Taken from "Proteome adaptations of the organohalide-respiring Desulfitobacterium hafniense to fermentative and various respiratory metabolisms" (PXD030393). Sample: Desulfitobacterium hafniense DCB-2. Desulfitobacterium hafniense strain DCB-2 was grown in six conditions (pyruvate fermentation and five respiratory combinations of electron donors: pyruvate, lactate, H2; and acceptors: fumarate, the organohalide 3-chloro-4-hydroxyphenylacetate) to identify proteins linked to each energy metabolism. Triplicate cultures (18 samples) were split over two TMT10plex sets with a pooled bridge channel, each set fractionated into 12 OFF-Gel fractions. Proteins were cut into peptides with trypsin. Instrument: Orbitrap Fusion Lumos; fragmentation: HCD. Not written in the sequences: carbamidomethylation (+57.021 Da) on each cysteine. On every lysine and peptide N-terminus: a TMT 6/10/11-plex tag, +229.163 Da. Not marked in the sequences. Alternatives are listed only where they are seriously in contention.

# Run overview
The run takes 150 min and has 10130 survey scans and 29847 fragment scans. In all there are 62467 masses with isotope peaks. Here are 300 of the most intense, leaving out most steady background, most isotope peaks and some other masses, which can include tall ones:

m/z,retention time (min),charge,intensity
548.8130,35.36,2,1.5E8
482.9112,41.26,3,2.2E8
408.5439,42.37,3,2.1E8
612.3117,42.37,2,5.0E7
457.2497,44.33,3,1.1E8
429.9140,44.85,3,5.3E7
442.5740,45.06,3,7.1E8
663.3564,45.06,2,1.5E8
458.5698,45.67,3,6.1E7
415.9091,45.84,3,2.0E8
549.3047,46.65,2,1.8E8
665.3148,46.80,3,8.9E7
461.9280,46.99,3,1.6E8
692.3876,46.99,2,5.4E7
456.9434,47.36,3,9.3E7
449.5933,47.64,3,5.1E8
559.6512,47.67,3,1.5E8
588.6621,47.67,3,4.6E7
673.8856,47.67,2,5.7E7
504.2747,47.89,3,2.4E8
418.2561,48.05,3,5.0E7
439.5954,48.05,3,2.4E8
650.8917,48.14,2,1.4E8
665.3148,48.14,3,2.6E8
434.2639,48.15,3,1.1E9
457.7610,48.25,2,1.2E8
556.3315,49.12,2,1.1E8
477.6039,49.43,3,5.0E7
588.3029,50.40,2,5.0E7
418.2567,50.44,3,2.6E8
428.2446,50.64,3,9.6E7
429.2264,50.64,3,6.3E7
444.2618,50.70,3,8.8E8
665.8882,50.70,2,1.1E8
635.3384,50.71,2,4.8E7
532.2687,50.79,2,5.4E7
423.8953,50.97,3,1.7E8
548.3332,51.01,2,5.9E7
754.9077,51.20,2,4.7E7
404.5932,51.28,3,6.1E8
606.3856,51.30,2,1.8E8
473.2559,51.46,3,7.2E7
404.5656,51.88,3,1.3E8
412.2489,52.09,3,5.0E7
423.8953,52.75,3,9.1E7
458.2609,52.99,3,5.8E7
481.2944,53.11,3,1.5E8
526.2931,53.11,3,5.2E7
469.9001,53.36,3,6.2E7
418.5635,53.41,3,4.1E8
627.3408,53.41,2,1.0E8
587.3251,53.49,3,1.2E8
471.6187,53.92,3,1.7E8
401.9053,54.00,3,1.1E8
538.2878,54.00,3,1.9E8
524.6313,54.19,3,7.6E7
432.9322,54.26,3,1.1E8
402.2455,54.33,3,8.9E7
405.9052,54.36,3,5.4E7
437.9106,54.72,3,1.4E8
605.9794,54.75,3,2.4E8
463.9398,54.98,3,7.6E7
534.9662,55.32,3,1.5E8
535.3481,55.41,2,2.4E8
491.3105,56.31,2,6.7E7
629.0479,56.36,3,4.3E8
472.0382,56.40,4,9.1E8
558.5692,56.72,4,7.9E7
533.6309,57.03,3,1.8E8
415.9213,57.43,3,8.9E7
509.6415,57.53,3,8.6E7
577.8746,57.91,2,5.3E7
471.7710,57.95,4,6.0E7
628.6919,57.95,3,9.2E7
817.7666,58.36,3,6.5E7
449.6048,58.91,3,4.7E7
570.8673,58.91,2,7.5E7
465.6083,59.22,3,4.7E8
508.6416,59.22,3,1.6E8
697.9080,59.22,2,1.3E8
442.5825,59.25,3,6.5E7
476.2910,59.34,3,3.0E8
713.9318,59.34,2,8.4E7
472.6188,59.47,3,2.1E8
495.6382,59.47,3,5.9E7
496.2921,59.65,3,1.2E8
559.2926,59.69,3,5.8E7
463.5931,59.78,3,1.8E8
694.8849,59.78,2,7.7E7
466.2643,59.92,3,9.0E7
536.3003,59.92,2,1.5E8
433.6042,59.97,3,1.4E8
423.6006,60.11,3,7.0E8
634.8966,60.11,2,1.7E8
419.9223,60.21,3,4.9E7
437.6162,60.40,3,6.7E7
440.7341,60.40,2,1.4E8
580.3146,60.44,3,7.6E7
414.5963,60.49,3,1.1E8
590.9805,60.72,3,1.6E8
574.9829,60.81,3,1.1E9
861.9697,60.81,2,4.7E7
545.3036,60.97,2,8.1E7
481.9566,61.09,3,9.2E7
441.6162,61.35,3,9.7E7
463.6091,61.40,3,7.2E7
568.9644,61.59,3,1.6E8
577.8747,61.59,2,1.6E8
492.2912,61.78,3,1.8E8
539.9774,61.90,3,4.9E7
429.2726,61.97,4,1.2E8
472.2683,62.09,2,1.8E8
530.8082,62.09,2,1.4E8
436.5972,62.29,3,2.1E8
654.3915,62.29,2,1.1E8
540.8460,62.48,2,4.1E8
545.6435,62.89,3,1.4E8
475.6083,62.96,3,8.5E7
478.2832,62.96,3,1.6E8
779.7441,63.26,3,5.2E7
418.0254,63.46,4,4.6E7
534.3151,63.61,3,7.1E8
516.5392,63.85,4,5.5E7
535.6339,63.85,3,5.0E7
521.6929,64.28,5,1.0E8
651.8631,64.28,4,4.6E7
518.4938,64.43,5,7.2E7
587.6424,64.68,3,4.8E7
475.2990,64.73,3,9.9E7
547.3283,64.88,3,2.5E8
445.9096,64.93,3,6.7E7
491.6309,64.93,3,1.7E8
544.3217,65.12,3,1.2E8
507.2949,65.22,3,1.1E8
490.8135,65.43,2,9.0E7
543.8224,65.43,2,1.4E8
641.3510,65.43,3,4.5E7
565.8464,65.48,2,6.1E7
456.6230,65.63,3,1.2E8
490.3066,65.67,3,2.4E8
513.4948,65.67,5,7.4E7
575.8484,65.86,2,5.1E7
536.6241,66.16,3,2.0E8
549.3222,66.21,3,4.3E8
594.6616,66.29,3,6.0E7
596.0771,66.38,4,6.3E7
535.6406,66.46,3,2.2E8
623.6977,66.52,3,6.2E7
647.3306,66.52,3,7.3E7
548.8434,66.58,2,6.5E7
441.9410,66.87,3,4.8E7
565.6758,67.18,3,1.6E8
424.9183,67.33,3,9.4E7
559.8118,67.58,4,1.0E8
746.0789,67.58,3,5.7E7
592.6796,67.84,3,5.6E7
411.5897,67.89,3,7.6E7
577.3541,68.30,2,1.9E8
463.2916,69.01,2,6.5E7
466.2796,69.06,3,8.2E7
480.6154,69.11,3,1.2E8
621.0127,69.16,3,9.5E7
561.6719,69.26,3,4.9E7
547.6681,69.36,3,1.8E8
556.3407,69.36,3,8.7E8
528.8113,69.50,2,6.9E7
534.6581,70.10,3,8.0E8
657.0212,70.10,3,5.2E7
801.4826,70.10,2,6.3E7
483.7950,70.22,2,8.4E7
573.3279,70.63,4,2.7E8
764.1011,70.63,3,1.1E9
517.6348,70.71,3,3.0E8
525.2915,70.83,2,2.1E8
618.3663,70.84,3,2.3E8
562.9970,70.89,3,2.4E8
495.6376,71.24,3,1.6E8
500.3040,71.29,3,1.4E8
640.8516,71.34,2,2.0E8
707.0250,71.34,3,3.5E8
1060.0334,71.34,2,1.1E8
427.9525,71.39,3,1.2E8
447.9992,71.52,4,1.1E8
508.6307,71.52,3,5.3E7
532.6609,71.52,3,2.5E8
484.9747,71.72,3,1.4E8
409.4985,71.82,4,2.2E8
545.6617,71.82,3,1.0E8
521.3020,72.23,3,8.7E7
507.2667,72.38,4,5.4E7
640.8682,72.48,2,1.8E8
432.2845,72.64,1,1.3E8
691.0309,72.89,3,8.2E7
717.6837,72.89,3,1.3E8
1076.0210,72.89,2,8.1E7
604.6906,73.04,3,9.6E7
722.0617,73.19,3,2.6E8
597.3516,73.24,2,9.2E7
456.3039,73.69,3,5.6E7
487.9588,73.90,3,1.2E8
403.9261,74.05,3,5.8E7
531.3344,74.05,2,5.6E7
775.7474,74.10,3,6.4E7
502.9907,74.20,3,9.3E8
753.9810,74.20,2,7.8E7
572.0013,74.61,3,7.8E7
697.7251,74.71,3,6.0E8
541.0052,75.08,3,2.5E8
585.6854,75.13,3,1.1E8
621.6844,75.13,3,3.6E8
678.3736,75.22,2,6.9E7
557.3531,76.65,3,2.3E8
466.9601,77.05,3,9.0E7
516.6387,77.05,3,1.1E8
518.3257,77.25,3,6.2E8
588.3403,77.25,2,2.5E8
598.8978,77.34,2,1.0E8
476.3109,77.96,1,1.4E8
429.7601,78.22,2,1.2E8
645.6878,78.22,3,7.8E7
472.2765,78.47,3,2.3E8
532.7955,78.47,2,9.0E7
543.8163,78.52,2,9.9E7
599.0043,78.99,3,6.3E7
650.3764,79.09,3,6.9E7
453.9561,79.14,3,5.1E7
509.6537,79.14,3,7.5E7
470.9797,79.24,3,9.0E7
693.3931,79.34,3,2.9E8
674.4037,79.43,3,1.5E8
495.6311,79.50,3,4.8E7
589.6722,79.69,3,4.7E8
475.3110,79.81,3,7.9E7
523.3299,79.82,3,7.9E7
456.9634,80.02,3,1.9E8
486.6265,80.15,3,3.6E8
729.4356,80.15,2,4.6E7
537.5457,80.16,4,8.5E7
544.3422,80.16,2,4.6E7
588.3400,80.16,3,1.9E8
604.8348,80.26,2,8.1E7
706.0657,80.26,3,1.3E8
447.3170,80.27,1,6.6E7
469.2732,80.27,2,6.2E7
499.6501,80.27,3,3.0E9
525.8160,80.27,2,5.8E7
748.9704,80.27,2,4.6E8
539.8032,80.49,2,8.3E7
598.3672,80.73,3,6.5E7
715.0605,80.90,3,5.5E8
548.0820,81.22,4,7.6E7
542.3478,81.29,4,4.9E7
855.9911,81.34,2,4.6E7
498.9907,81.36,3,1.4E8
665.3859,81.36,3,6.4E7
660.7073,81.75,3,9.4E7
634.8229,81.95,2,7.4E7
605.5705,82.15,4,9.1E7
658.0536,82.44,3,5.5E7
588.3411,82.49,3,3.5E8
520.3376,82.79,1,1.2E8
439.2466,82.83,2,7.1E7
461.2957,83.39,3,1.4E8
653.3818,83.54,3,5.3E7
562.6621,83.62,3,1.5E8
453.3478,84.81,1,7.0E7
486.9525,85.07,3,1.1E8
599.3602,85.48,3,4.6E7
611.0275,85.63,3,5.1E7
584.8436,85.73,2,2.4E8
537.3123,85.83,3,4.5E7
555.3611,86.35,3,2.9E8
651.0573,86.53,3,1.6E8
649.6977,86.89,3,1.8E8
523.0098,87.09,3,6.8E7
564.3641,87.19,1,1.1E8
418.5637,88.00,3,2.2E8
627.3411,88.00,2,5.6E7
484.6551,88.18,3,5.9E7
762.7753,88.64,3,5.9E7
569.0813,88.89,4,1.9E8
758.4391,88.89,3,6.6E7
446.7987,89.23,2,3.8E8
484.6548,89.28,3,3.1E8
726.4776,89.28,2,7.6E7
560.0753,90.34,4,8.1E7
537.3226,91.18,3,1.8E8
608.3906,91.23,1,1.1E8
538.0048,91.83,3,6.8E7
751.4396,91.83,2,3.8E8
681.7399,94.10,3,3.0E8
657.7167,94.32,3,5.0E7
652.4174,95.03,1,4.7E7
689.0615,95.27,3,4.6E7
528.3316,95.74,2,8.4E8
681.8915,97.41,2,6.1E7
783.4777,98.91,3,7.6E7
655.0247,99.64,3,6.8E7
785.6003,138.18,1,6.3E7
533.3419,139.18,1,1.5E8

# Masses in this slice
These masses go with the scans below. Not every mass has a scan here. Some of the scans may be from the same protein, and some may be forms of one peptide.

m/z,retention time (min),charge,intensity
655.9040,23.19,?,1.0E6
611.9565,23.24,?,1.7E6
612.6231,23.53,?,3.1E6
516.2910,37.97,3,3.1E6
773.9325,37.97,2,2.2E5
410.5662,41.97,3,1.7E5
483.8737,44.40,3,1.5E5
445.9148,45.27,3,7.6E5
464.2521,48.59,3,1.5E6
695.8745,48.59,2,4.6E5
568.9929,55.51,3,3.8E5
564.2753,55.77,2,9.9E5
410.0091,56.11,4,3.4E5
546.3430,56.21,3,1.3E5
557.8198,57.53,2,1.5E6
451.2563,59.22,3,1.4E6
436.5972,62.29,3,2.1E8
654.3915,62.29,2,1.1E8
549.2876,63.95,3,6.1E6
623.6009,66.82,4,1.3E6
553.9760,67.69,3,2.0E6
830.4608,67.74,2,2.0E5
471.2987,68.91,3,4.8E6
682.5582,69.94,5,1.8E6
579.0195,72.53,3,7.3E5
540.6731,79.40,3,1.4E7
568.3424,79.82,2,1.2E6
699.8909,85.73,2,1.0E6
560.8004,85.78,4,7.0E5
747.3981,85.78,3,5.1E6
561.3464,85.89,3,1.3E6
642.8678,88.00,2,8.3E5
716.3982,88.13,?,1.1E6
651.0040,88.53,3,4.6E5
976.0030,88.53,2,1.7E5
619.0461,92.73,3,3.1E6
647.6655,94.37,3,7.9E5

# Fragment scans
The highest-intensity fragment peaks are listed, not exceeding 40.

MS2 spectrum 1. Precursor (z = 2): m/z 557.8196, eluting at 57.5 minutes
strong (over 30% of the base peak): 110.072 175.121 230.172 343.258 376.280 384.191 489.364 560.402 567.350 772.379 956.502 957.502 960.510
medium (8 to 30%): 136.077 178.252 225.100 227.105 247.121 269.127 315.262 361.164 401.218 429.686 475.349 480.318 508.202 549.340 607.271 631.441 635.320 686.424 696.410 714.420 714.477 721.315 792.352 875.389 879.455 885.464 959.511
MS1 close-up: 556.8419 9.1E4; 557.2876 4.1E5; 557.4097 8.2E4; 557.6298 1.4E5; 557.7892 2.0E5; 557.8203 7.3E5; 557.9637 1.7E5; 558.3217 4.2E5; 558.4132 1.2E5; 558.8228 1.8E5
Putative IDs:
1) IHSFPER, 98%
Source protein: UDP-N-acetylmuramoyl-tripeptide--D-alanyl-D-alanine ligase (murF, B8FT60)
Fragment annotation:
110.07  imm H
175.12  y1
230.17  intact tag
315.26  a1
343.26  b1
384.19  y3-NH3
401.22  y3
480.32  b2
549.34  b3-H2O
567.35  b3
635.32  y5
686.42  a4
696.41  b4-H2O
714.42  b4
772.38  y6

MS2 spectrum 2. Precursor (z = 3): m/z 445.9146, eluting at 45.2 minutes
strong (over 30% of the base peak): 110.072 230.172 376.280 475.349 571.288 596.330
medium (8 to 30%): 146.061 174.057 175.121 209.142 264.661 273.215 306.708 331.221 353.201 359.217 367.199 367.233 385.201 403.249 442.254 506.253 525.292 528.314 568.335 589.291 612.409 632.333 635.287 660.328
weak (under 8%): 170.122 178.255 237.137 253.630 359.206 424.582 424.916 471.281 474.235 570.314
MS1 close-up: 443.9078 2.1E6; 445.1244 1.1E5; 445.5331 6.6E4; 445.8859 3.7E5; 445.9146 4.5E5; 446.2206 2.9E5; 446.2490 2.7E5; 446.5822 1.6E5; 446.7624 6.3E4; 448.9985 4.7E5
Putative IDs:
1) EM[Oxidation]M[Oxidation]AHVK, 99%
Source protein: Flagellin (Dhaf_4167, B8FTT3)
Fragment annotation:
110.07  imm H
209.14  internal HV-CO
230.17  intact tag
237.14  internal HV
306.71  y3++
331.22  a1
359.22  b1
376.28  y1
424.58  parent-CH4SO+++
424.92  parent-CH4SO+++ isotope
442.25  b2-CH4SO
475.35  y2
506.25  b2
589.29  b3-CH4SO
612.41  y3
660.33  b4-CH4SO

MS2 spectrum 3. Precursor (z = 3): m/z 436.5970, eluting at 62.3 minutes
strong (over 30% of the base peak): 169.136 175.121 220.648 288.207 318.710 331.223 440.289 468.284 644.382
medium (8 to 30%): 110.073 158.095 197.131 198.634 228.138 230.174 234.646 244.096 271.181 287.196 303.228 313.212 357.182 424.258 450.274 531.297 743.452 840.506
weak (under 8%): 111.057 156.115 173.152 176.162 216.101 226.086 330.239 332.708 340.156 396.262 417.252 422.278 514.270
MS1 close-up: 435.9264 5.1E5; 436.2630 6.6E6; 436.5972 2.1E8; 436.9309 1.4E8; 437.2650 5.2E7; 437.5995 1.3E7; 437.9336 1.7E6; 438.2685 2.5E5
Putative IDs:
1) THPVLNELR, 99%
Source protein: Radical SAM domain protein (Dhaf_3350, B8G2L8)
Fragment annotation:
110.07  imm H
158.10  y1-NH3
169.14  internal PV-CO
175.12  y1
197.13  internal PV
216.10  internal NE-CO
226.09  internal NE-H2O
228.14  internal LN
230.17  intact tag
234.65  b2++
244.10  internal NE
271.18  y2-NH3
288.21  y2
303.23  a1
331.22  b1
332.71  b4++
357.18  internal LNE
417.25  y3
440.29  a2
450.27  b2-H2O
468.28  b2
514.27  y4-NH3
531.30  y4
644.38  y5
743.45  y6
840.51  y7

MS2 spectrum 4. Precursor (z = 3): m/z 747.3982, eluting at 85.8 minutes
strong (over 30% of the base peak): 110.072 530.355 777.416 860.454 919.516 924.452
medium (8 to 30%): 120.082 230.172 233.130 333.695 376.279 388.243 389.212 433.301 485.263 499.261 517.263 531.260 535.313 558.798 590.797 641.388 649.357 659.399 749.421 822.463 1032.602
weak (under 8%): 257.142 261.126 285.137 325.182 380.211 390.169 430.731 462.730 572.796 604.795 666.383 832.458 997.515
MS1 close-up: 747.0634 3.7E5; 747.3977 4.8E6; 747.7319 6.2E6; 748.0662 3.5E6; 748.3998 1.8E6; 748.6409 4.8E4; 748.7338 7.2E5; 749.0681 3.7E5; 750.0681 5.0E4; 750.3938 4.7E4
Putative IDs:
1) SAFNQM[Oxidation]HFLPYEPGK, 99%
Source protein: Heat-inducible transcription repressor HrcA (hrcA, B8FUN6)
Fragment annotation:
110.07  imm H
120.08  imm F
230.17  intact tag
233.13  internal PY-CO
257.14  internal HF-CO
261.13  internal PY
285.14  internal HF
376.28  y1
388.24  b2
390.17  internal PYE
433.30  y2
530.36  y3
531.26  b7++
535.31  b3
604.80  b8++
641.39  y4-H2O
649.36  b4
659.40  y4
749.42  a5
777.42  b5
822.46  y5
860.45  b6-CH4SO
919.52  y6
924.45  b6
997.52  b7-CH4SO
1032.60  y7

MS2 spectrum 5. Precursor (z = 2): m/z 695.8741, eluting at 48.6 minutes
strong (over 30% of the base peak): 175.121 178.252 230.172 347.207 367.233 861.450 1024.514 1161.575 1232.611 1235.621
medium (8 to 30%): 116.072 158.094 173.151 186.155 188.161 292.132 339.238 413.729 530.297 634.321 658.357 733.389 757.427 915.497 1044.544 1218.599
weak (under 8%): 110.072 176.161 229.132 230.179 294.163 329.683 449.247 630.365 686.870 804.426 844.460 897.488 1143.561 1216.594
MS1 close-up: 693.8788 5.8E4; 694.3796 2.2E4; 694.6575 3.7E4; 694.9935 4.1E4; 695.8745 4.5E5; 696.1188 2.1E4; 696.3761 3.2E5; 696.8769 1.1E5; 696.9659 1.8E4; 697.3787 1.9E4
Putative IDs:
1) HYGAVSAETAR, 99%
Source protein: Putative competence-damage inducible protein (cinA, B8G081)
Fragment annotation:
110.07  imm H
158.09  y1-NH3
175.12  y1
229.13  y2-NH3
230.17  intact tag
292.13  internal YGA
339.24  a1
347.21  y3
367.23  b1
413.73  b6-H2O++
449.25  b7-H2O++
530.30  b2
630.37  a4
634.32  y6
658.36  b4
686.87  parent-H2O++
733.39  y7
757.43  b5
804.43  y8
844.46  b6
861.45  y9
897.49  b7-H2O
915.50  b7
1024.51  y10
1044.54  b8

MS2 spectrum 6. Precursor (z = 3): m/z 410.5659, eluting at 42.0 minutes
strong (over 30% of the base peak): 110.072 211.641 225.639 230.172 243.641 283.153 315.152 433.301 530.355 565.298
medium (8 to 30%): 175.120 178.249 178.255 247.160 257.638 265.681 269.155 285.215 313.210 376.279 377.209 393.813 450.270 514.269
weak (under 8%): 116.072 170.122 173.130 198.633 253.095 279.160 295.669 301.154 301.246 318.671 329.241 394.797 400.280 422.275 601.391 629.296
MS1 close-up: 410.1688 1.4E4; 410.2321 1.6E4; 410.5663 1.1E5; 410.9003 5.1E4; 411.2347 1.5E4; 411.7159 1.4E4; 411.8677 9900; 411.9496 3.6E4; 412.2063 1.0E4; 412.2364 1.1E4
Putative IDs:
1) M[Oxidation]HDAPGK, 99%
Source protein: Polysaccharide deacetylase (Dhaf_4727, B8FYX0)
Fragment annotation:
110.07  imm H
230.17  intact tag
253.10  internal HD
257.64  b2++
265.68  y3++
315.15  b3++
376.28  y1
377.21  b1
433.30  y2
450.27  b2-CH4SO
514.27  b2
530.36  y3
565.30  b3-CH4SO
601.39  y4
629.30  b3

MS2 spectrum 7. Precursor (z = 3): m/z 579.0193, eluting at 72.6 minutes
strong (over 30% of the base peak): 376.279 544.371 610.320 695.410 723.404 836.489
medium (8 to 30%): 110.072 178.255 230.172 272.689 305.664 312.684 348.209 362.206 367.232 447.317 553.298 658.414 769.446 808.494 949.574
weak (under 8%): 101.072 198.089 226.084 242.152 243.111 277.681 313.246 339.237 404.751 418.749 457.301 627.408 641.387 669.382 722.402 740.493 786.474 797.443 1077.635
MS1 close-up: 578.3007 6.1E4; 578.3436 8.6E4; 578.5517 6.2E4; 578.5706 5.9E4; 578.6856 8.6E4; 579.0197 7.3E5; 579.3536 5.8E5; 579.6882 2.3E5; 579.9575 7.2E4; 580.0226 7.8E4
Putative IDs:
1) HGEGLILQNPAK, 99%
Source protein: Uncharacterized protein (Dhaf_3522, B8FQ79)
Fragment annotation:
101.07  imm Q
110.07  imm H
230.17  intact tag
242.15  internal LQ
243.11  internal QN
272.69  y3++
305.66  b4++
339.24  a1
362.21  b5++
367.23  b1
376.28  y1
418.75  b6++
447.32  y2
544.37  y3
553.30  b3
610.32  b4
641.39  y4-NH3
658.41  y4
695.41  a5
723.40  b5
769.45  y5-NH3
786.47  y5
808.49  a6
836.49  b6
949.57  b7
1077.64  b8

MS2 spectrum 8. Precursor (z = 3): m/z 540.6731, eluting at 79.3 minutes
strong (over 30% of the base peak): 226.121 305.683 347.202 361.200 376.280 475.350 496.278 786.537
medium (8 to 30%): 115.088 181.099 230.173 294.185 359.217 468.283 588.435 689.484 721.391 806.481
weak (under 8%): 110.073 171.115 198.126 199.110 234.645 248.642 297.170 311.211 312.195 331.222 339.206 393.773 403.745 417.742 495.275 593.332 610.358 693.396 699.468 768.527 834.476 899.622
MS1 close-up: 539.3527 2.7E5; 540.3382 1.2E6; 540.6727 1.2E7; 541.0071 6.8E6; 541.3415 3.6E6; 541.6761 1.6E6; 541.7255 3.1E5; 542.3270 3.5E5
Putative IDs:
1) EHPQIPTLVK, 99%
Source protein: Peptidase U32 (Dhaf_3558, B8FQB5)
Fragment annotation:
110.07  imm H
171.12  internal PT-CO
181.10  internal PT-H2O
198.13  internal PQ-CO
199.11  internal PT
226.12  internal PQ
230.17  intact tag
248.64  b2++
294.19  internal IPT-H2O
297.17  b3++
312.20  internal IPT
331.22  a1
339.21  internal PQI
359.22  b1
361.20  b4++
376.28  y1
393.77  y5++
417.74  b5++
468.28  a2
475.35  y2
496.28  b2
588.44  y3
593.33  b3
689.48  y4
693.40  a4
721.39  b4
768.53  y5-H2O
786.54  y5
806.48  a5
834.48  b5
899.62  y6

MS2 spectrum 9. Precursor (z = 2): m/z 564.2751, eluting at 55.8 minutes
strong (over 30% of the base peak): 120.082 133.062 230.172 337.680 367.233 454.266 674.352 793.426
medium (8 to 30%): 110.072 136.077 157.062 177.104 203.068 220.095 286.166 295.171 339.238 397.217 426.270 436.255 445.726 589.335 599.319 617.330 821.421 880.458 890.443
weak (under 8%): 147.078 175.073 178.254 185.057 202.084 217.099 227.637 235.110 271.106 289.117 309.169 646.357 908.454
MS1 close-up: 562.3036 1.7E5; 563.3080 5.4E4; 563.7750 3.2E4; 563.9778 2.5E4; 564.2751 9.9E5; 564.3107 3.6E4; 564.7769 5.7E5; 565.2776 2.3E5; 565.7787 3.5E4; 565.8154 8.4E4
Putative IDs:
1) HSYGFSSN, 99%
Source protein: Transcriptional regulator, LysR family (Dhaf_1148, B8G0Z2)
Fragment annotation:
110.07  imm H
120.08  imm F
133.06  y1
136.08  imm Y
147.08  internal SS-CO
157.06  internal SS-H2O
175.07  internal SS
202.08  y2-H2O
203.07  y2-NH3
217.10  internal FS-H2O
220.10  y2
230.17  intact tag
235.11  internal FS
289.12  y3-H2O
337.68  b4++
339.24  a1
367.23  b1
426.27  a2
436.26  b2-H2O
445.73  b6-H2O++
454.27  b2
589.34  a3
599.32  b3-H2O
617.33  b3
646.36  a4
674.35  b4
793.43  a5
821.42  b5
880.46  a6
890.44  b6-H2O
908.45  b6

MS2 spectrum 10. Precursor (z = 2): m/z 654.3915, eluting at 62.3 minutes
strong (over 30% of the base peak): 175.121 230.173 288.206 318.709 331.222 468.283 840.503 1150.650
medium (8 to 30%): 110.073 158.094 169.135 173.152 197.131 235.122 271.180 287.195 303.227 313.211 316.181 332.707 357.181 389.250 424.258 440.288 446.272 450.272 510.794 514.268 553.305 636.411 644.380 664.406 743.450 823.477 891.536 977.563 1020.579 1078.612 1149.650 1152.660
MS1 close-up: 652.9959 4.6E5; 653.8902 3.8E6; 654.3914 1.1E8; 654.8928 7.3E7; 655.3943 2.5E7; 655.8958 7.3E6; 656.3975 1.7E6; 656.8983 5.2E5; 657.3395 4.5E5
The same neutral mass as scan 3, at another charge and at about the same time. Recurring here: scan 3's b1, b2, b4++, y1, y2, y5, y6 and y7.
Putative IDs:
1) THPVLNELR, 99%
Source protein: Radical SAM domain protein (Dhaf_3350, B8G2L8)
Fragment annotation:
110.07  imm H
158.09  y1-NH3
169.14  internal PV-CO
175.12  y1
197.13  internal PV
230.17  intact tag
235.12  internal HP
271.18  y2-NH3
288.21  y2
303.23  a1
331.22  b1
332.71  b4++
357.18  internal LNE
389.25  b5++
424.26  internal PVLN
440.29  a2
446.27  b6++
450.27  b2-H2O
468.28  b2
510.79  b7++
514.27  y4-NH3
553.31  internal PVLNE
636.41  a4
644.38  y5
664.41  b4
743.45  y6
823.48  y7-NH3
840.50  y7
891.54  b6
977.56  y8
1020.58  b7

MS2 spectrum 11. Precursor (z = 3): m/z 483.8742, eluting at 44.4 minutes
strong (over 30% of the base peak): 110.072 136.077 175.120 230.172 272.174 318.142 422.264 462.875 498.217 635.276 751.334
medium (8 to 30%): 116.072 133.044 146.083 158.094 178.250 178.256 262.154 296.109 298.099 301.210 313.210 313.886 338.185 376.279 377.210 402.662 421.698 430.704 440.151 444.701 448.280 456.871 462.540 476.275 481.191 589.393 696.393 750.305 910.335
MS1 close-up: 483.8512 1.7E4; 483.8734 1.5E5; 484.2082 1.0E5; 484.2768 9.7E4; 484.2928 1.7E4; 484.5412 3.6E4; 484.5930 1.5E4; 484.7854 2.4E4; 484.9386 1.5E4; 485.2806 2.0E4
Putative IDs:
1) M[Oxidation]YCDHCYR, 99%
Source protein: Radical SAM domain protein (Dhaf_3350, B8G2L8)
Fragment annotation:
110.07  imm H
133.04  imm C(cam)
136.08  imm Y
158.09  y1-NH3
175.12  y1
230.17  intact tag
298.10  internal HC
318.14  y4++
338.19  y2
377.21  b1
462.54  parent-CH4SO+++
476.28  b2-CH4SO
481.19  y3-NH3
498.22  y3
635.28  y4
750.31  y5
751.33  b4-CH4SO
910.34  y6

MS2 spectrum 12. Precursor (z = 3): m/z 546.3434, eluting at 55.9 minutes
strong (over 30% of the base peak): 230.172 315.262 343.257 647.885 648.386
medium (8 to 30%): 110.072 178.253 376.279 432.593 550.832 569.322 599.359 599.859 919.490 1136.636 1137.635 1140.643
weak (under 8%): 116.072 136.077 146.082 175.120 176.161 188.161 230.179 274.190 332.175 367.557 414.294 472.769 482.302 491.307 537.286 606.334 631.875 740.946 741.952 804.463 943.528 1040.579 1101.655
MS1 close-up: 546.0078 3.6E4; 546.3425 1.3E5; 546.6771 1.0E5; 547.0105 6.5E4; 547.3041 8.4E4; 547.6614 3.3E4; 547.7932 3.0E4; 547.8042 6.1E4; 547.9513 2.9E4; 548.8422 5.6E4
Putative IDs:
1) IPPHKDDK, 99%
Source protein: Spermatogenesis-associated protein 20-like TRX domain-containing protein (Dhaf_3335, B8G2K3)
Fragment annotation:
110.07  imm H
230.17  intact tag
315.26  a1
332.18  internal PPH
343.26  b1
367.56  y5+++
376.28  y1
482.30  y4++
491.31  y2
550.83  y5++
599.36  y6++
599.86  y6++ isotope
606.33  y3
647.89  y7++
648.39  y7++ isotope
804.46  internal PPHKD
919.49  internal PPHKDD

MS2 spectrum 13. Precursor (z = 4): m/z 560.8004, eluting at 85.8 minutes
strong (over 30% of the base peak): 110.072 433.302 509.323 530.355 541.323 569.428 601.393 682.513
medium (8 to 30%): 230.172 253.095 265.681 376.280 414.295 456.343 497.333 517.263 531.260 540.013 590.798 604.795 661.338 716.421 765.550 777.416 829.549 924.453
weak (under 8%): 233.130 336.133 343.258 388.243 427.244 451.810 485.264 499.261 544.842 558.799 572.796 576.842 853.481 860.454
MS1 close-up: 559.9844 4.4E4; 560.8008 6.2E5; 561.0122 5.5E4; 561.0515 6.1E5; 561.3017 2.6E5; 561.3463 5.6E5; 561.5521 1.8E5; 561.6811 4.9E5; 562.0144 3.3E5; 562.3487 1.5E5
Same neutral mass as scan 4, at another charge and at about the same time. Recurring here: scan 4's b2, b5, b6, b7++, b8++, y1, y2 and y3.
Putative IDs:
1) SAFNQM[Oxidation]HFLPYEPGK, 99%
Source protein: Heat-inducible transcription repressor HrcA (hrcA, B8FUN6)
Fragment annotation:
110.07  imm H
230.17  intact tag
265.68  y3++
376.28  y1
388.24  b2
433.30  y2
530.36  y3
531.26  b7++
604.80  b8++
661.34  b9++
777.42  b5
860.45  b6-CH4SO
924.45  b6
Probable second peptide in the scan: IILLM[Oxidation]HDAPGK (3+), giving b2 456.34, b3 569.43, y4 601.39, b4 682.51, y5 716.42, b5 829.55, y6 853.48

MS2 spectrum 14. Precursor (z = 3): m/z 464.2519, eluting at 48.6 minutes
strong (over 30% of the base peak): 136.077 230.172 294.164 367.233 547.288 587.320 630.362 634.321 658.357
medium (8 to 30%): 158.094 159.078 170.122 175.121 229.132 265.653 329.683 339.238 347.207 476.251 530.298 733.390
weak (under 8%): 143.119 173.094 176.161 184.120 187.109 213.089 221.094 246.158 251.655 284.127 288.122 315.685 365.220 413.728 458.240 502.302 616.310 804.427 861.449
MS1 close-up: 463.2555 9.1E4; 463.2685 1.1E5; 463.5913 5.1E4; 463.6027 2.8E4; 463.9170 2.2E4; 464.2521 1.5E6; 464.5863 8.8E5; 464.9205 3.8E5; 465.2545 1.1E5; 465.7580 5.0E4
Same neutral mass as scan 5, in a different charge state and at about the same time. The peaks in common include scan 5's b2, b4, y1, y3, y6, y7, y8 and y9.
Putative IDs:
1) HYGAVSAETAR, 99%
Source protein: Putative competence-damage inducible protein (cinA, B8G081)
Fragment annotation:
136.08  imm Y
158.09  y1-NH3
159.08  internal SA
173.09  internal TA
175.12  y1
184.12  b1++
187.11  internal VS
221.09  internal YG
229.13  y2-NH3
230.17  intact tag
246.16  y2
265.65  b2++
288.12  internal SAE
294.16  b3++
329.68  b4++
339.24  a1
347.21  y3
367.23  b1
413.73  b6-H2O++
458.24  y4-H2O
476.25  y4
502.30  a2
530.30  b2
547.29  y5
587.32  b3
616.31  y6-H2O
630.36  a4
634.32  y6
658.36  b4
733.39  y7
804.43  y8
861.45  y9

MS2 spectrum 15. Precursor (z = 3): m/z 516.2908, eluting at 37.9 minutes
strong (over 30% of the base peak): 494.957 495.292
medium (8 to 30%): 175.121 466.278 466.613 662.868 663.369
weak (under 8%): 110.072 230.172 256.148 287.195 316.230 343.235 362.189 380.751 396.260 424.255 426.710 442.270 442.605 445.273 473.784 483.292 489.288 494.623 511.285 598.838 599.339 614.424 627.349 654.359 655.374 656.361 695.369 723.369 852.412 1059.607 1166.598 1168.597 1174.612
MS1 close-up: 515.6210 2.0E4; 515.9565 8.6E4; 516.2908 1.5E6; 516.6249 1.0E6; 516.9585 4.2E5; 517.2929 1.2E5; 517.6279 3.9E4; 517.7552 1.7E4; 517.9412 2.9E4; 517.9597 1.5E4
Putative IDs:
1) GHSM[Oxidation]EEVKR, 90%
Source protein: Heat-inducible transcription repressor HrcA (hrcA, B8FUN6)
Fragment annotation:
110.07  imm H
175.12  y1
230.17  intact tag
256.15  b3++
287.20  b1
316.23  y3++
380.75  y4++
396.26  a2
424.26  b2
445.27  y5++
483.29  a3
494.96  parent-CH4SO+++
511.29  b3
614.42  y3-NH3
723.37  b5-CH4SO
852.41  b6-CH4SO
1059.61  y7-CH4SO

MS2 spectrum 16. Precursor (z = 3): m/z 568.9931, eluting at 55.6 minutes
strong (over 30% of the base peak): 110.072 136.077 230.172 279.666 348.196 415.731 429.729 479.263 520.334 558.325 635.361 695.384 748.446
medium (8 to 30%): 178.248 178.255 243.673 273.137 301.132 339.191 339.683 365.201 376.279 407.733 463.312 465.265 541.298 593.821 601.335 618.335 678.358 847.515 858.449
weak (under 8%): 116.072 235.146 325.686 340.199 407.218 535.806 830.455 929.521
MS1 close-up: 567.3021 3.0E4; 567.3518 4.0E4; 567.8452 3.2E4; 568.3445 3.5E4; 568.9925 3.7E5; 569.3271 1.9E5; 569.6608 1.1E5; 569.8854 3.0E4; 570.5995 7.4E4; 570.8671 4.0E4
Putative IDs:
1) RGDHYVIN[Deamidated]GSK, 99%
Source protein: Acyl-CoA dehydrogenase domain protein (Dhaf_2865, B8FXG9)
Fragment annotation:
110.07  imm H
136.08  imm Y
230.17  intact tag
273.14  internal HY-CO
279.67  b3++
301.13  internal HY
339.19  b4-H2O++
339.68  b4-NH3++
348.20  b4++
376.28  y1
429.73  b5++
463.31  y2
479.26  b6++
520.33  y3
535.81  b7++
541.30  b3-NH3
558.33  b3
618.34  y4-NH3
635.36  y4
678.36  b4-NH3
695.38  b4
748.45  y5
830.46  a5
847.52  y6
858.45  b5

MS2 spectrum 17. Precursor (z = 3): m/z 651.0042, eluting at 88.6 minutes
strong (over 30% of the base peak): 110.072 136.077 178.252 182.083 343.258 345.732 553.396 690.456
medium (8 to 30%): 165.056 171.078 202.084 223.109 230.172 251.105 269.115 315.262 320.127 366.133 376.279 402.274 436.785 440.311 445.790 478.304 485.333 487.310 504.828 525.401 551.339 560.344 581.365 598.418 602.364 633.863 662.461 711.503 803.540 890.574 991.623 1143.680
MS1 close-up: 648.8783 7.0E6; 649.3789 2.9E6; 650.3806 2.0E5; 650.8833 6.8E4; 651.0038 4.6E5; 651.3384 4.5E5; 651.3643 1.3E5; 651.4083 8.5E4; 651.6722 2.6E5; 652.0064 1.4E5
Putative IDs:
1) LPLHLSTQM[Oxidation]NSTNSY, 99%
Source protein: Peptidase U32 (Dhaf_3558, B8FQB5)
Fragment annotation:
110.07  imm H
136.08  imm Y
182.08  y1
202.08  internal NS
230.17  intact tag
251.11  y2-H2O
269.12  y2
315.26  a1
343.26  b1
345.73  b4++
366.13  y3-NH3
402.27  b5++
436.79  b6-H2O++
440.31  b2
445.79  b6++
487.31  b7-H2O++
525.40  a3
551.34  b8-H2O++
553.40  b3
560.34  b8++
633.86  b9++
662.46  a4
690.46  b4
803.54  b5
890.57  b6
991.62  b7

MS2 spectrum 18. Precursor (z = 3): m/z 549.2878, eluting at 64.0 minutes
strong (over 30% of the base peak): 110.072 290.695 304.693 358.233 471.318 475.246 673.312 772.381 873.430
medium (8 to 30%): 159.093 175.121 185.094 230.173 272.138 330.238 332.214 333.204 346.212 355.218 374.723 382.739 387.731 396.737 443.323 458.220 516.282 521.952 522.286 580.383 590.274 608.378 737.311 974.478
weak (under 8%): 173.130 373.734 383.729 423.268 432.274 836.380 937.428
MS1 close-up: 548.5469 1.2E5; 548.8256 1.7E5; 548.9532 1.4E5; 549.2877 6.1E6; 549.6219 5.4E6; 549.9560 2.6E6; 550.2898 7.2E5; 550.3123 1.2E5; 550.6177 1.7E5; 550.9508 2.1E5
Putative IDs:
1) QIHTTVM[Oxidation]DWNR, 99%
Source protein: Radical SAM domain protein (Dhaf_3350, B8G2L8)
Fragment annotation:
110.07  imm H
159.09  imm W
175.12  y1
230.17  intact tag
272.14  y2-NH3
304.69  b3++
330.24  a1
346.21  b4-H2O++
355.22  b4++
358.23  b1
396.74  b5-H2O++
443.32  a2
458.22  y3-NH3
471.32  b2
475.25  y3
580.38  a3
590.27  y4
608.38  b3
673.31  y5-CH4SO
737.31  y5
772.38  y6-CH4SO
836.38  y6
873.43  y7-CH4SO
937.43  y7
974.48  y8-CH4SO

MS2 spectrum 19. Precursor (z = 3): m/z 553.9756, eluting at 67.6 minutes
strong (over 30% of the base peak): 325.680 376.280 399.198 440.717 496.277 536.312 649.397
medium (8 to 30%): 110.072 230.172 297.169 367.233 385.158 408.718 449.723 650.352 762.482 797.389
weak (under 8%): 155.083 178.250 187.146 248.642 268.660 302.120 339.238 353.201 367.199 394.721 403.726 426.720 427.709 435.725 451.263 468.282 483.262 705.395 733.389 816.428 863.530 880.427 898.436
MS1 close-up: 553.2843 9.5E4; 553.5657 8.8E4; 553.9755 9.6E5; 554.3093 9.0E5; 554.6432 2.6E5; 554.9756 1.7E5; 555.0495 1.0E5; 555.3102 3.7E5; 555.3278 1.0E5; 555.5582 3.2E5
Putative IDs:
1) HEPGM[Oxidation]TLLCK, 99%
Source protein: Putative competence-damage inducible protein (cinA, B8G081)
Fragment annotation:
110.07  imm H
155.08  internal PG
230.17  intact tag
248.64  b2++
268.66  y2++
297.17  b3++
302.12  internal PGM[Oxidation]
325.68  b4++
339.24  a1
367.23  b1
376.28  y1
399.20  b5++
440.72  b6-H2O++
449.72  b6++
468.28  a2
496.28  b2
536.31  y2
649.40  y3
650.35  b4
733.39  b5-CH4SO
762.48  y4
797.39  b5
863.53  y5
880.43  b6-H2O
898.44  b6

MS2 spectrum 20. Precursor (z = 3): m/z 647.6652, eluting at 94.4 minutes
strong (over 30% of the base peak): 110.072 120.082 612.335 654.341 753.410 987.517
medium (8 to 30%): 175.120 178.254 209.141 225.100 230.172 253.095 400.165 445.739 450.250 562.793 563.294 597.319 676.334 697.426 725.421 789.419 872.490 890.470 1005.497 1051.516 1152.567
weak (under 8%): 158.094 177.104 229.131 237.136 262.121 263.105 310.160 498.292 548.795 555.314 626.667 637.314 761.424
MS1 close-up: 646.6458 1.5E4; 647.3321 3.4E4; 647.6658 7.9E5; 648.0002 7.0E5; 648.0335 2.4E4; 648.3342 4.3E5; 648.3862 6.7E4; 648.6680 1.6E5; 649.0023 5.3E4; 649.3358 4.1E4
Putative IDs:
1) M[Oxidation]GQGGIFDHVGFGFAR, 99%
Source protein: Spermatogenesis-associated protein 20-like TRX domain-containing protein (Dhaf_3335, B8G2K3)
Fragment annotation:
110.07  imm H
120.08  imm F
158.09  y1-NH3
175.12  y1
209.14  internal HV-CO
225.10  internal DH-CO
229.13  y2-NH3
230.17  intact tag
237.14  internal HV
253.10  internal DH
262.12  internal GFG
263.11  internal FD
400.17  internal FDH
445.74  y8++
450.25  y4
498.29  b3-CH4SO
555.31  b4-CH4SO
597.32  y5
612.34  b5-CH4SO
637.31  y6-NH3
654.34  y6
676.33  b5
725.42  b6-CH4SO
753.41  y7
761.42  a6
789.42  b6
872.49  b7-CH4SO
890.47  y8
987.52  b8-CH4SO
1005.50  y9
1051.52  b8
1152.57  y10

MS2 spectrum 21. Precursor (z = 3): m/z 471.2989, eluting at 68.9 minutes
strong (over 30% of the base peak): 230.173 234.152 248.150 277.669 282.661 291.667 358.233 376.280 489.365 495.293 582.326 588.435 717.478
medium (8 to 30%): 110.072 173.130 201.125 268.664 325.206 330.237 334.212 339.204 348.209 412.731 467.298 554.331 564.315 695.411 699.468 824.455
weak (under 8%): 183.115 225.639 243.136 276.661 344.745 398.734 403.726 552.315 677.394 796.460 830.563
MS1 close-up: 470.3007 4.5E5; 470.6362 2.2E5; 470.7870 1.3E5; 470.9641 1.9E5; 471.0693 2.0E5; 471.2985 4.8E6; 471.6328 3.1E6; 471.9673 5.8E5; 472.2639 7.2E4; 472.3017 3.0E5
Putative IDs:
1) QHSLEVLK, 99%
Source protein: Spermatogenesis-associated protein 20-like TRX domain-containing protein (Dhaf_3335, B8G2K3)
Fragment annotation:
110.07  imm H
173.13  internal SL-CO
183.12  internal SL-H2O
201.13  internal SL
230.17  intact tag
243.14  internal LE
248.15  b2++
282.66  b3-H2O++
291.67  b3++
330.24  a1
339.20  b4-H2O++
348.21  b4++
358.23  b1
376.28  y1
403.73  b5-H2O++
412.73  b5++
467.30  a2
489.37  y2
495.29  b2
554.33  a3
564.32  b3-H2O
582.33  b3
588.44  y3
677.39  b4-H2O
695.41  b4
699.47  y4-H2O
717.48  y4
796.46  a5
824.46  b5
830.56  y5

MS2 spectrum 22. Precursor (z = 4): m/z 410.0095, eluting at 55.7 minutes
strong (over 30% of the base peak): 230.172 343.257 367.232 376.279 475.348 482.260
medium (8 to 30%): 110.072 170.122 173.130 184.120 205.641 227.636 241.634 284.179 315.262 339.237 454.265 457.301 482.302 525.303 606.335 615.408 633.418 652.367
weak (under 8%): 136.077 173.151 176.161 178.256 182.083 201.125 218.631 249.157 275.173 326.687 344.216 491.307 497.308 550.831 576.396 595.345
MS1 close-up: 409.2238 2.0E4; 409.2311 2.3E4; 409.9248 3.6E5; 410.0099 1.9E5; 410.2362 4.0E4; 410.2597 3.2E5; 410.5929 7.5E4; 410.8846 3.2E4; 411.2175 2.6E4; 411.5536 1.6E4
The same neutral mass as scan 12, in a different charge state and at about the same time. Recurring here: scan 12's b1, y1, y2, y3, y4++ and y5++.
Putative IDs:
1) IPPHKDDK, 99%
Source protein: Spermatogenesis-associated protein 20-like TRX domain-containing protein (Dhaf_3335, B8G2K3)
Fragment annotation:
110.07  imm H
230.17  intact tag
315.26  a1
343.26  b1
376.28  y1
482.30  y4++
491.31  y2
550.83  y5++
606.34  y3

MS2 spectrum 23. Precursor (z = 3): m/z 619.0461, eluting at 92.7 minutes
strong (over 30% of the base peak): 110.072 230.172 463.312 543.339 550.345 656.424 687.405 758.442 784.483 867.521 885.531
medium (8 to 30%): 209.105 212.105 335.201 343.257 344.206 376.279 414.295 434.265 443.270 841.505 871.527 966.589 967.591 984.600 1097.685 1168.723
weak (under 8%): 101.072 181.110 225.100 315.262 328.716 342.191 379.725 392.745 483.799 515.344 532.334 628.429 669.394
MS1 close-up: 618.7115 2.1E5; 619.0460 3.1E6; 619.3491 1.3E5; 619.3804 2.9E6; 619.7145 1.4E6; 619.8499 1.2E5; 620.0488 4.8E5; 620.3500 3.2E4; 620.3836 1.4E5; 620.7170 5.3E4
Putative IDs:
1) IAEIQTVIAHSSK, 99%
Source protein: Heat-inducible transcription repressor HrcA (hrcA, B8FUN6)
Fragment annotation:
101.07  imm Q
110.07  imm H
181.11  internal AH-CO
209.11  internal AH
225.10  internal HS
230.17  intact tag
315.26  a1
335.20  y4-H2O++
343.26  b1
344.21  y4++
376.28  y1
379.73  y5++
414.30  b2
463.31  y2
515.34  a3
532.33  y3-H2O
543.34  b3
550.35  y3
628.43  a4
656.42  b4
669.39  y4-H2O
687.41  y4
758.44  y5
784.48  b5
867.52  b6-H2O
871.53  y6
885.53  b6
966.59  b7-H2O
967.59  b7-H2O isotope
984.60  b7
1097.69  b8
1168.72  b9

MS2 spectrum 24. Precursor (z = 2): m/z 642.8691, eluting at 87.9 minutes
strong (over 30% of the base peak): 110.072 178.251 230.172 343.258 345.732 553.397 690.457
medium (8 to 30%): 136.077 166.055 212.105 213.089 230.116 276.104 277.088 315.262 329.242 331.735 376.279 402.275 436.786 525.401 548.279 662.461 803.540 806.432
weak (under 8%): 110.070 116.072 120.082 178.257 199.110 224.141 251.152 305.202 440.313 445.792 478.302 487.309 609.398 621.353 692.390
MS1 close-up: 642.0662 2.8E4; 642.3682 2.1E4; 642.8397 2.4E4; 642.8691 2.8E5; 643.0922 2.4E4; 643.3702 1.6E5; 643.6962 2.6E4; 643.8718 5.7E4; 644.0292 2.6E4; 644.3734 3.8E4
Compared with scan 17, this peptide measures about 666.27 Da lighter. The peaks in common include scan 17's b1, b2, b3, b4, b4++, b5, b5++ and b6++.
Putative IDs:
1) LPLHLSTQM[Oxidation], 99%
Source protein: Peptidase U32 (Dhaf_3558, B8FQB5)
Fragment annotation:
110.07  imm H
166.06  y1
230.12  y2-CH4SO
230.17  intact tag
251.15  internal LH
276.10  y2-H2O
277.09  y2-NH3
315.26  a1
343.26  b1
345.73  b4++
402.28  b5++
436.79  b6-H2O++
440.31  b2
445.79  b6++
487.31  b7-H2O++
525.40  a3
553.40  b3
662.46  a4
690.46  b4
803.54  b5

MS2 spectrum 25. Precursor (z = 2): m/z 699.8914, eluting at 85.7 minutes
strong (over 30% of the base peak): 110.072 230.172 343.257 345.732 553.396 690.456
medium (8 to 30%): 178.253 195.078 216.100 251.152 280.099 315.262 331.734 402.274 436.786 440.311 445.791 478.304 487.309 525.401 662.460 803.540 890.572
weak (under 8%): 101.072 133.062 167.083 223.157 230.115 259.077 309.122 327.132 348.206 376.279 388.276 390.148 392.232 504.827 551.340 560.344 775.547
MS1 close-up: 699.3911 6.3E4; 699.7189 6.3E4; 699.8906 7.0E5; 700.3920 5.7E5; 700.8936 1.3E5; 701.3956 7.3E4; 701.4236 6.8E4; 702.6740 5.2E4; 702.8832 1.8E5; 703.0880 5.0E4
Relative to scan 24, this peptide measures about 114.04 Da heavier. The peaks in common include that scan's b1, b2, b3, b4, b5, b5++ and b6++. Shifted by that mass: that scan's y1 to 280.10 (y2 here).
Putative IDs:
1) LPLHLSTQM[Oxidation]N, 99%
Source protein: Peptidase U32 (Dhaf_3558, B8FQB5)
Fragment annotation:
101.07  imm Q
110.07  imm H
133.06  y1
216.10  y2-CH4SO
223.16  internal LH-CO
230.12  internal TQ
230.17  intact tag
251.15  internal LH
280.10  y2
315.26  a1
343.26  b1
348.21  internal PLH
390.15  y3-H2O
402.27  b5++
436.79  b6-H2O++
440.31  b2
445.79  b6++
487.31  b7-H2O++
525.40  a3
551.34  b8-H2O++
553.40  b3
560.34  b8++
662.46  a4
690.46  b4
775.55  a5
803.54  b5
890.57  b6

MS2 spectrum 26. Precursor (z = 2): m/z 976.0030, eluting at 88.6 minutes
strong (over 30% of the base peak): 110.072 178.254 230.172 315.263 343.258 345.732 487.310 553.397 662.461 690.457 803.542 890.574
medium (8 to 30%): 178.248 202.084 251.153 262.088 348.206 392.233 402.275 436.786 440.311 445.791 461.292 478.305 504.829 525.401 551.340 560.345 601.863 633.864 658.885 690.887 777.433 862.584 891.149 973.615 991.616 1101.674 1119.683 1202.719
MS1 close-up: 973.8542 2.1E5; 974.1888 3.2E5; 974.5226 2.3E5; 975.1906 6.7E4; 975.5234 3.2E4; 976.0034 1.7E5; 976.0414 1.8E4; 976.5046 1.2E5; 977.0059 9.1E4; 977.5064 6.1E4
The same neutral mass as scan 17, at another charge and at about the same time. The peaks in common include scan 17's b2, b3, b4, b5, b6, b7, b8++ and b9++.
Putative IDs:
1) LPLHLSTQM[Oxidation]NSTNSY, 99%
Source protein: Peptidase U32 (Dhaf_3558, B8FQB5)
Fragment annotation:
110.07  imm H
202.08  internal NS
230.17  intact tag
251.15  internal LH
262.09  internal M[Oxidation]N
315.26  a1
343.26  b1
348.21  internal PLH
440.31  b2
461.29  internal PLHL
487.31  b7-H2O++
525.40  a3
551.34  b8-H2O++
553.40  b3
560.35  b8++
633.86  b9++
662.46  a4
690.46  b4
690.89  b10++
803.54  b5
862.58  a6
890.57  b6
973.62  b7-H2O
991.62  b7
1101.67  b8-H2O
1119.68  b8
1202.72  b9-CH4SO

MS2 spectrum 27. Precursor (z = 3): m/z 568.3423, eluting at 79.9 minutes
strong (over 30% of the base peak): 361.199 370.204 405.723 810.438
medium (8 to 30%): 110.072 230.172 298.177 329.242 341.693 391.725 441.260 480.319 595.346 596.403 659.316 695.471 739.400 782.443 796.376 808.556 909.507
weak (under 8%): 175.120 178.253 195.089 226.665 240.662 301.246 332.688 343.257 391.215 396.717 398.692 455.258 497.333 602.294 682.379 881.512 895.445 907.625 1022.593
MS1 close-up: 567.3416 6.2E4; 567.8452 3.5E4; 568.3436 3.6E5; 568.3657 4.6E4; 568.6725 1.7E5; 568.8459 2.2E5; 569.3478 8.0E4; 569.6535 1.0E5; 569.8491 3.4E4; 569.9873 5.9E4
Putative IDs: none found

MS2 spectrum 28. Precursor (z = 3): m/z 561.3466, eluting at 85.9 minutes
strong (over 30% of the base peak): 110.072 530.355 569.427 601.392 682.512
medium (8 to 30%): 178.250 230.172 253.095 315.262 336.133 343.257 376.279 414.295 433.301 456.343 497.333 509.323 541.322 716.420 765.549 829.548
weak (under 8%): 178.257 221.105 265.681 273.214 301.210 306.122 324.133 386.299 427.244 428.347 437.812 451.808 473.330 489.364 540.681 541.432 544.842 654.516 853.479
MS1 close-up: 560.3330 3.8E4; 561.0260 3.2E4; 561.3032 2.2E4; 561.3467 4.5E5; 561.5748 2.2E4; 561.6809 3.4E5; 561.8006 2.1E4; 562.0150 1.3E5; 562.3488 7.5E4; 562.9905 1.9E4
Compared with scan 6, this peptide measures about 452.34 Da heavier. Recurring here: that scan's y1, y2, y3, y3++ and y4. Moved by the same mass, divided by the ion's charge: that scan's b1 to 829.55 (b5 here), b3++ to 541.32 (b7++ here).
Putative IDs:
1) IILLM[Oxidation]HDAPGK, 99%
Source protein: Polysaccharide deacetylase (Dhaf_4727, B8FYX0)
Fragment annotation:
110.07  imm H
230.17  intact tag
253.10  internal HD
265.68  y3++
315.26  a1
324.13  internal HDA
343.26  b1
376.28  y1
427.24  y6++
428.35  a2
433.30  y2
456.34  b2
530.36  y3
541.32  b7++
541.43  a3
569.43  b3
601.39  y4
654.52  a4
682.51  b4
716.42  y5
765.55  b5-CH4SO
829.55  b5
853.48  y6

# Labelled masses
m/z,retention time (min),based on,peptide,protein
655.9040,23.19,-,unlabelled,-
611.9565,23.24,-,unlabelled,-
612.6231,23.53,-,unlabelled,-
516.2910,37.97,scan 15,GHSM[Oxidation]EEVKR,hrcA
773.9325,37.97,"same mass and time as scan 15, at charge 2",GHSM[Oxidation]EEVKR,hrcA
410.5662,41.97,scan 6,M[Oxidation]HDAPGK,Polysaccharide deacetylase (B8FYX0)
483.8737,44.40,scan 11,M[Oxidation]YCDHCYR,Radical SAM domain protein (B8G2L8)
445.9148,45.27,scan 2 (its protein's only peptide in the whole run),EM[Oxidation]M[Oxidation]AHVK,Flagellin (B8FTT3) (rests on one peptide)
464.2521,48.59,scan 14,HYGAVSAETAR,cinA
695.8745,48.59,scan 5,HYGAVSAETAR,cinA
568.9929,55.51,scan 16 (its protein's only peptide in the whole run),RGDHYVIN[Deamidated]GSK,Acyl-CoA dehydrogenase domain protein (B8FXG9) (rests on one peptide)
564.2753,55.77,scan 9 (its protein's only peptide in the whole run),HSYGFSSN,"Transcriptional regulator, LysR family (B8G0Z2) (rests on one peptide)"
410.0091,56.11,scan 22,IPPHKDDK,Spermatogenesis-associated protein 20-like TRX domain-containing protein (B8G2K3)
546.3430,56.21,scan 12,IPPHKDDK,Spermatogenesis-associated protein 20-like TRX domain-containing protein (B8G2K3)
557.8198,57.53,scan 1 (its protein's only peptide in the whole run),IHSFPER,murF (rests on one peptide)
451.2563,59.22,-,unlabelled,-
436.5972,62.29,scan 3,THPVLNELR,Radical SAM domain protein (B8G2L8)
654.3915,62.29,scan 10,THPVLNELR,Radical SAM domain protein (B8G2L8)
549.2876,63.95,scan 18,QIHTTVM[Oxidation]DWNR,Radical SAM domain protein (B8G2L8)
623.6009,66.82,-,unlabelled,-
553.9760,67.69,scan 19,HEPGM[Oxidation]TLLCK,cinA
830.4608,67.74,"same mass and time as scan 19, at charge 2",HEPGM[Oxidation]TLLCK,cinA
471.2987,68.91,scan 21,QHSLEVLK,Spermatogenesis-associated protein 20-like TRX domain-containing protein (B8G2K3)
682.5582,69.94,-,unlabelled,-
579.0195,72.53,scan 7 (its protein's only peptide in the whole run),HGEGLILQNPAK,Uncharacterized protein (B8FQ79) (rests on one peptide)
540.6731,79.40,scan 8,EHPQIPTLVK,Peptidase U32 (B8FQB5)
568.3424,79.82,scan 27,unlabelled,-
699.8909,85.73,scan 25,LPLHLSTQM[Oxidation]N,Peptidase U32 (B8FQB5)
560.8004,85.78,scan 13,SAFNQM[Oxidation]HFLPYEPGK,hrcA
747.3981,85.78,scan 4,SAFNQM[Oxidation]HFLPYEPGK,hrcA
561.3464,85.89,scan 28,IILLM[Oxidation]HDAPGK,Polysaccharide deacetylase (B8FYX0)
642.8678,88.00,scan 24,LPLHLSTQM[Oxidation],Peptidase U32 (B8FQB5)
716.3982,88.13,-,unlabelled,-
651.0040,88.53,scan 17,LPLHLSTQM[Oxidation]NSTNSY,Peptidase U32 (B8FQB5)
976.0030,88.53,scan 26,LPLHLSTQM[Oxidation]NSTNSY,Peptidase U32 (B8FQB5)
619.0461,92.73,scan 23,IAEIQTVIAHSSK,hrcA
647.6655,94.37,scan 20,M[Oxidation]GQGGIFDHVGFGFAR,Spermatogenesis-associated protein 20-like TRX domain-containing protein (B8G2K3)

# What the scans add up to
- Scans 3, 10, 11 and 18: 3 peptides of Radical SAM domain protein (Dhaf_3350, B8G2L8). These scans cover residues 13-20, 142-152 and 276-284 of its 332 residues.
- Scans 4, 13, 15 and 23: 3 peptides of Heat-inducible transcription repressor HrcA (hrcA, B8FUN6). These scans cover residues 101-113, 133-147 and 188-196 of its 345 residues.
- Scans 5, 14 and 19: 2 peptides of Putative competence-damage inducible protein (cinA, B8G081). These scans cover residues 205-214 and 323-333 of its 415 residues.
- Scans 6 and 28: 2 peptides of Polysaccharide deacetylase (Dhaf_4727, B8FYX0). These scans cover residues 308-318 of its 357 residues.
- Scans 8, 17, 24, 25 and 26: 4 peptides of Peptidase U32 (Dhaf_3558, B8FQB5). These scans cover residues 117-131 and 343-352 of its 430 residues.
- Scans 12, 20, 21 and 22: 3 peptides of Spermatogenesis-associated protein 20-like TRX domain-containing protein (Dhaf_3335, B8G2K3). These scans cover residues 257-272, 400-407 and 425-432 of its 699 residues.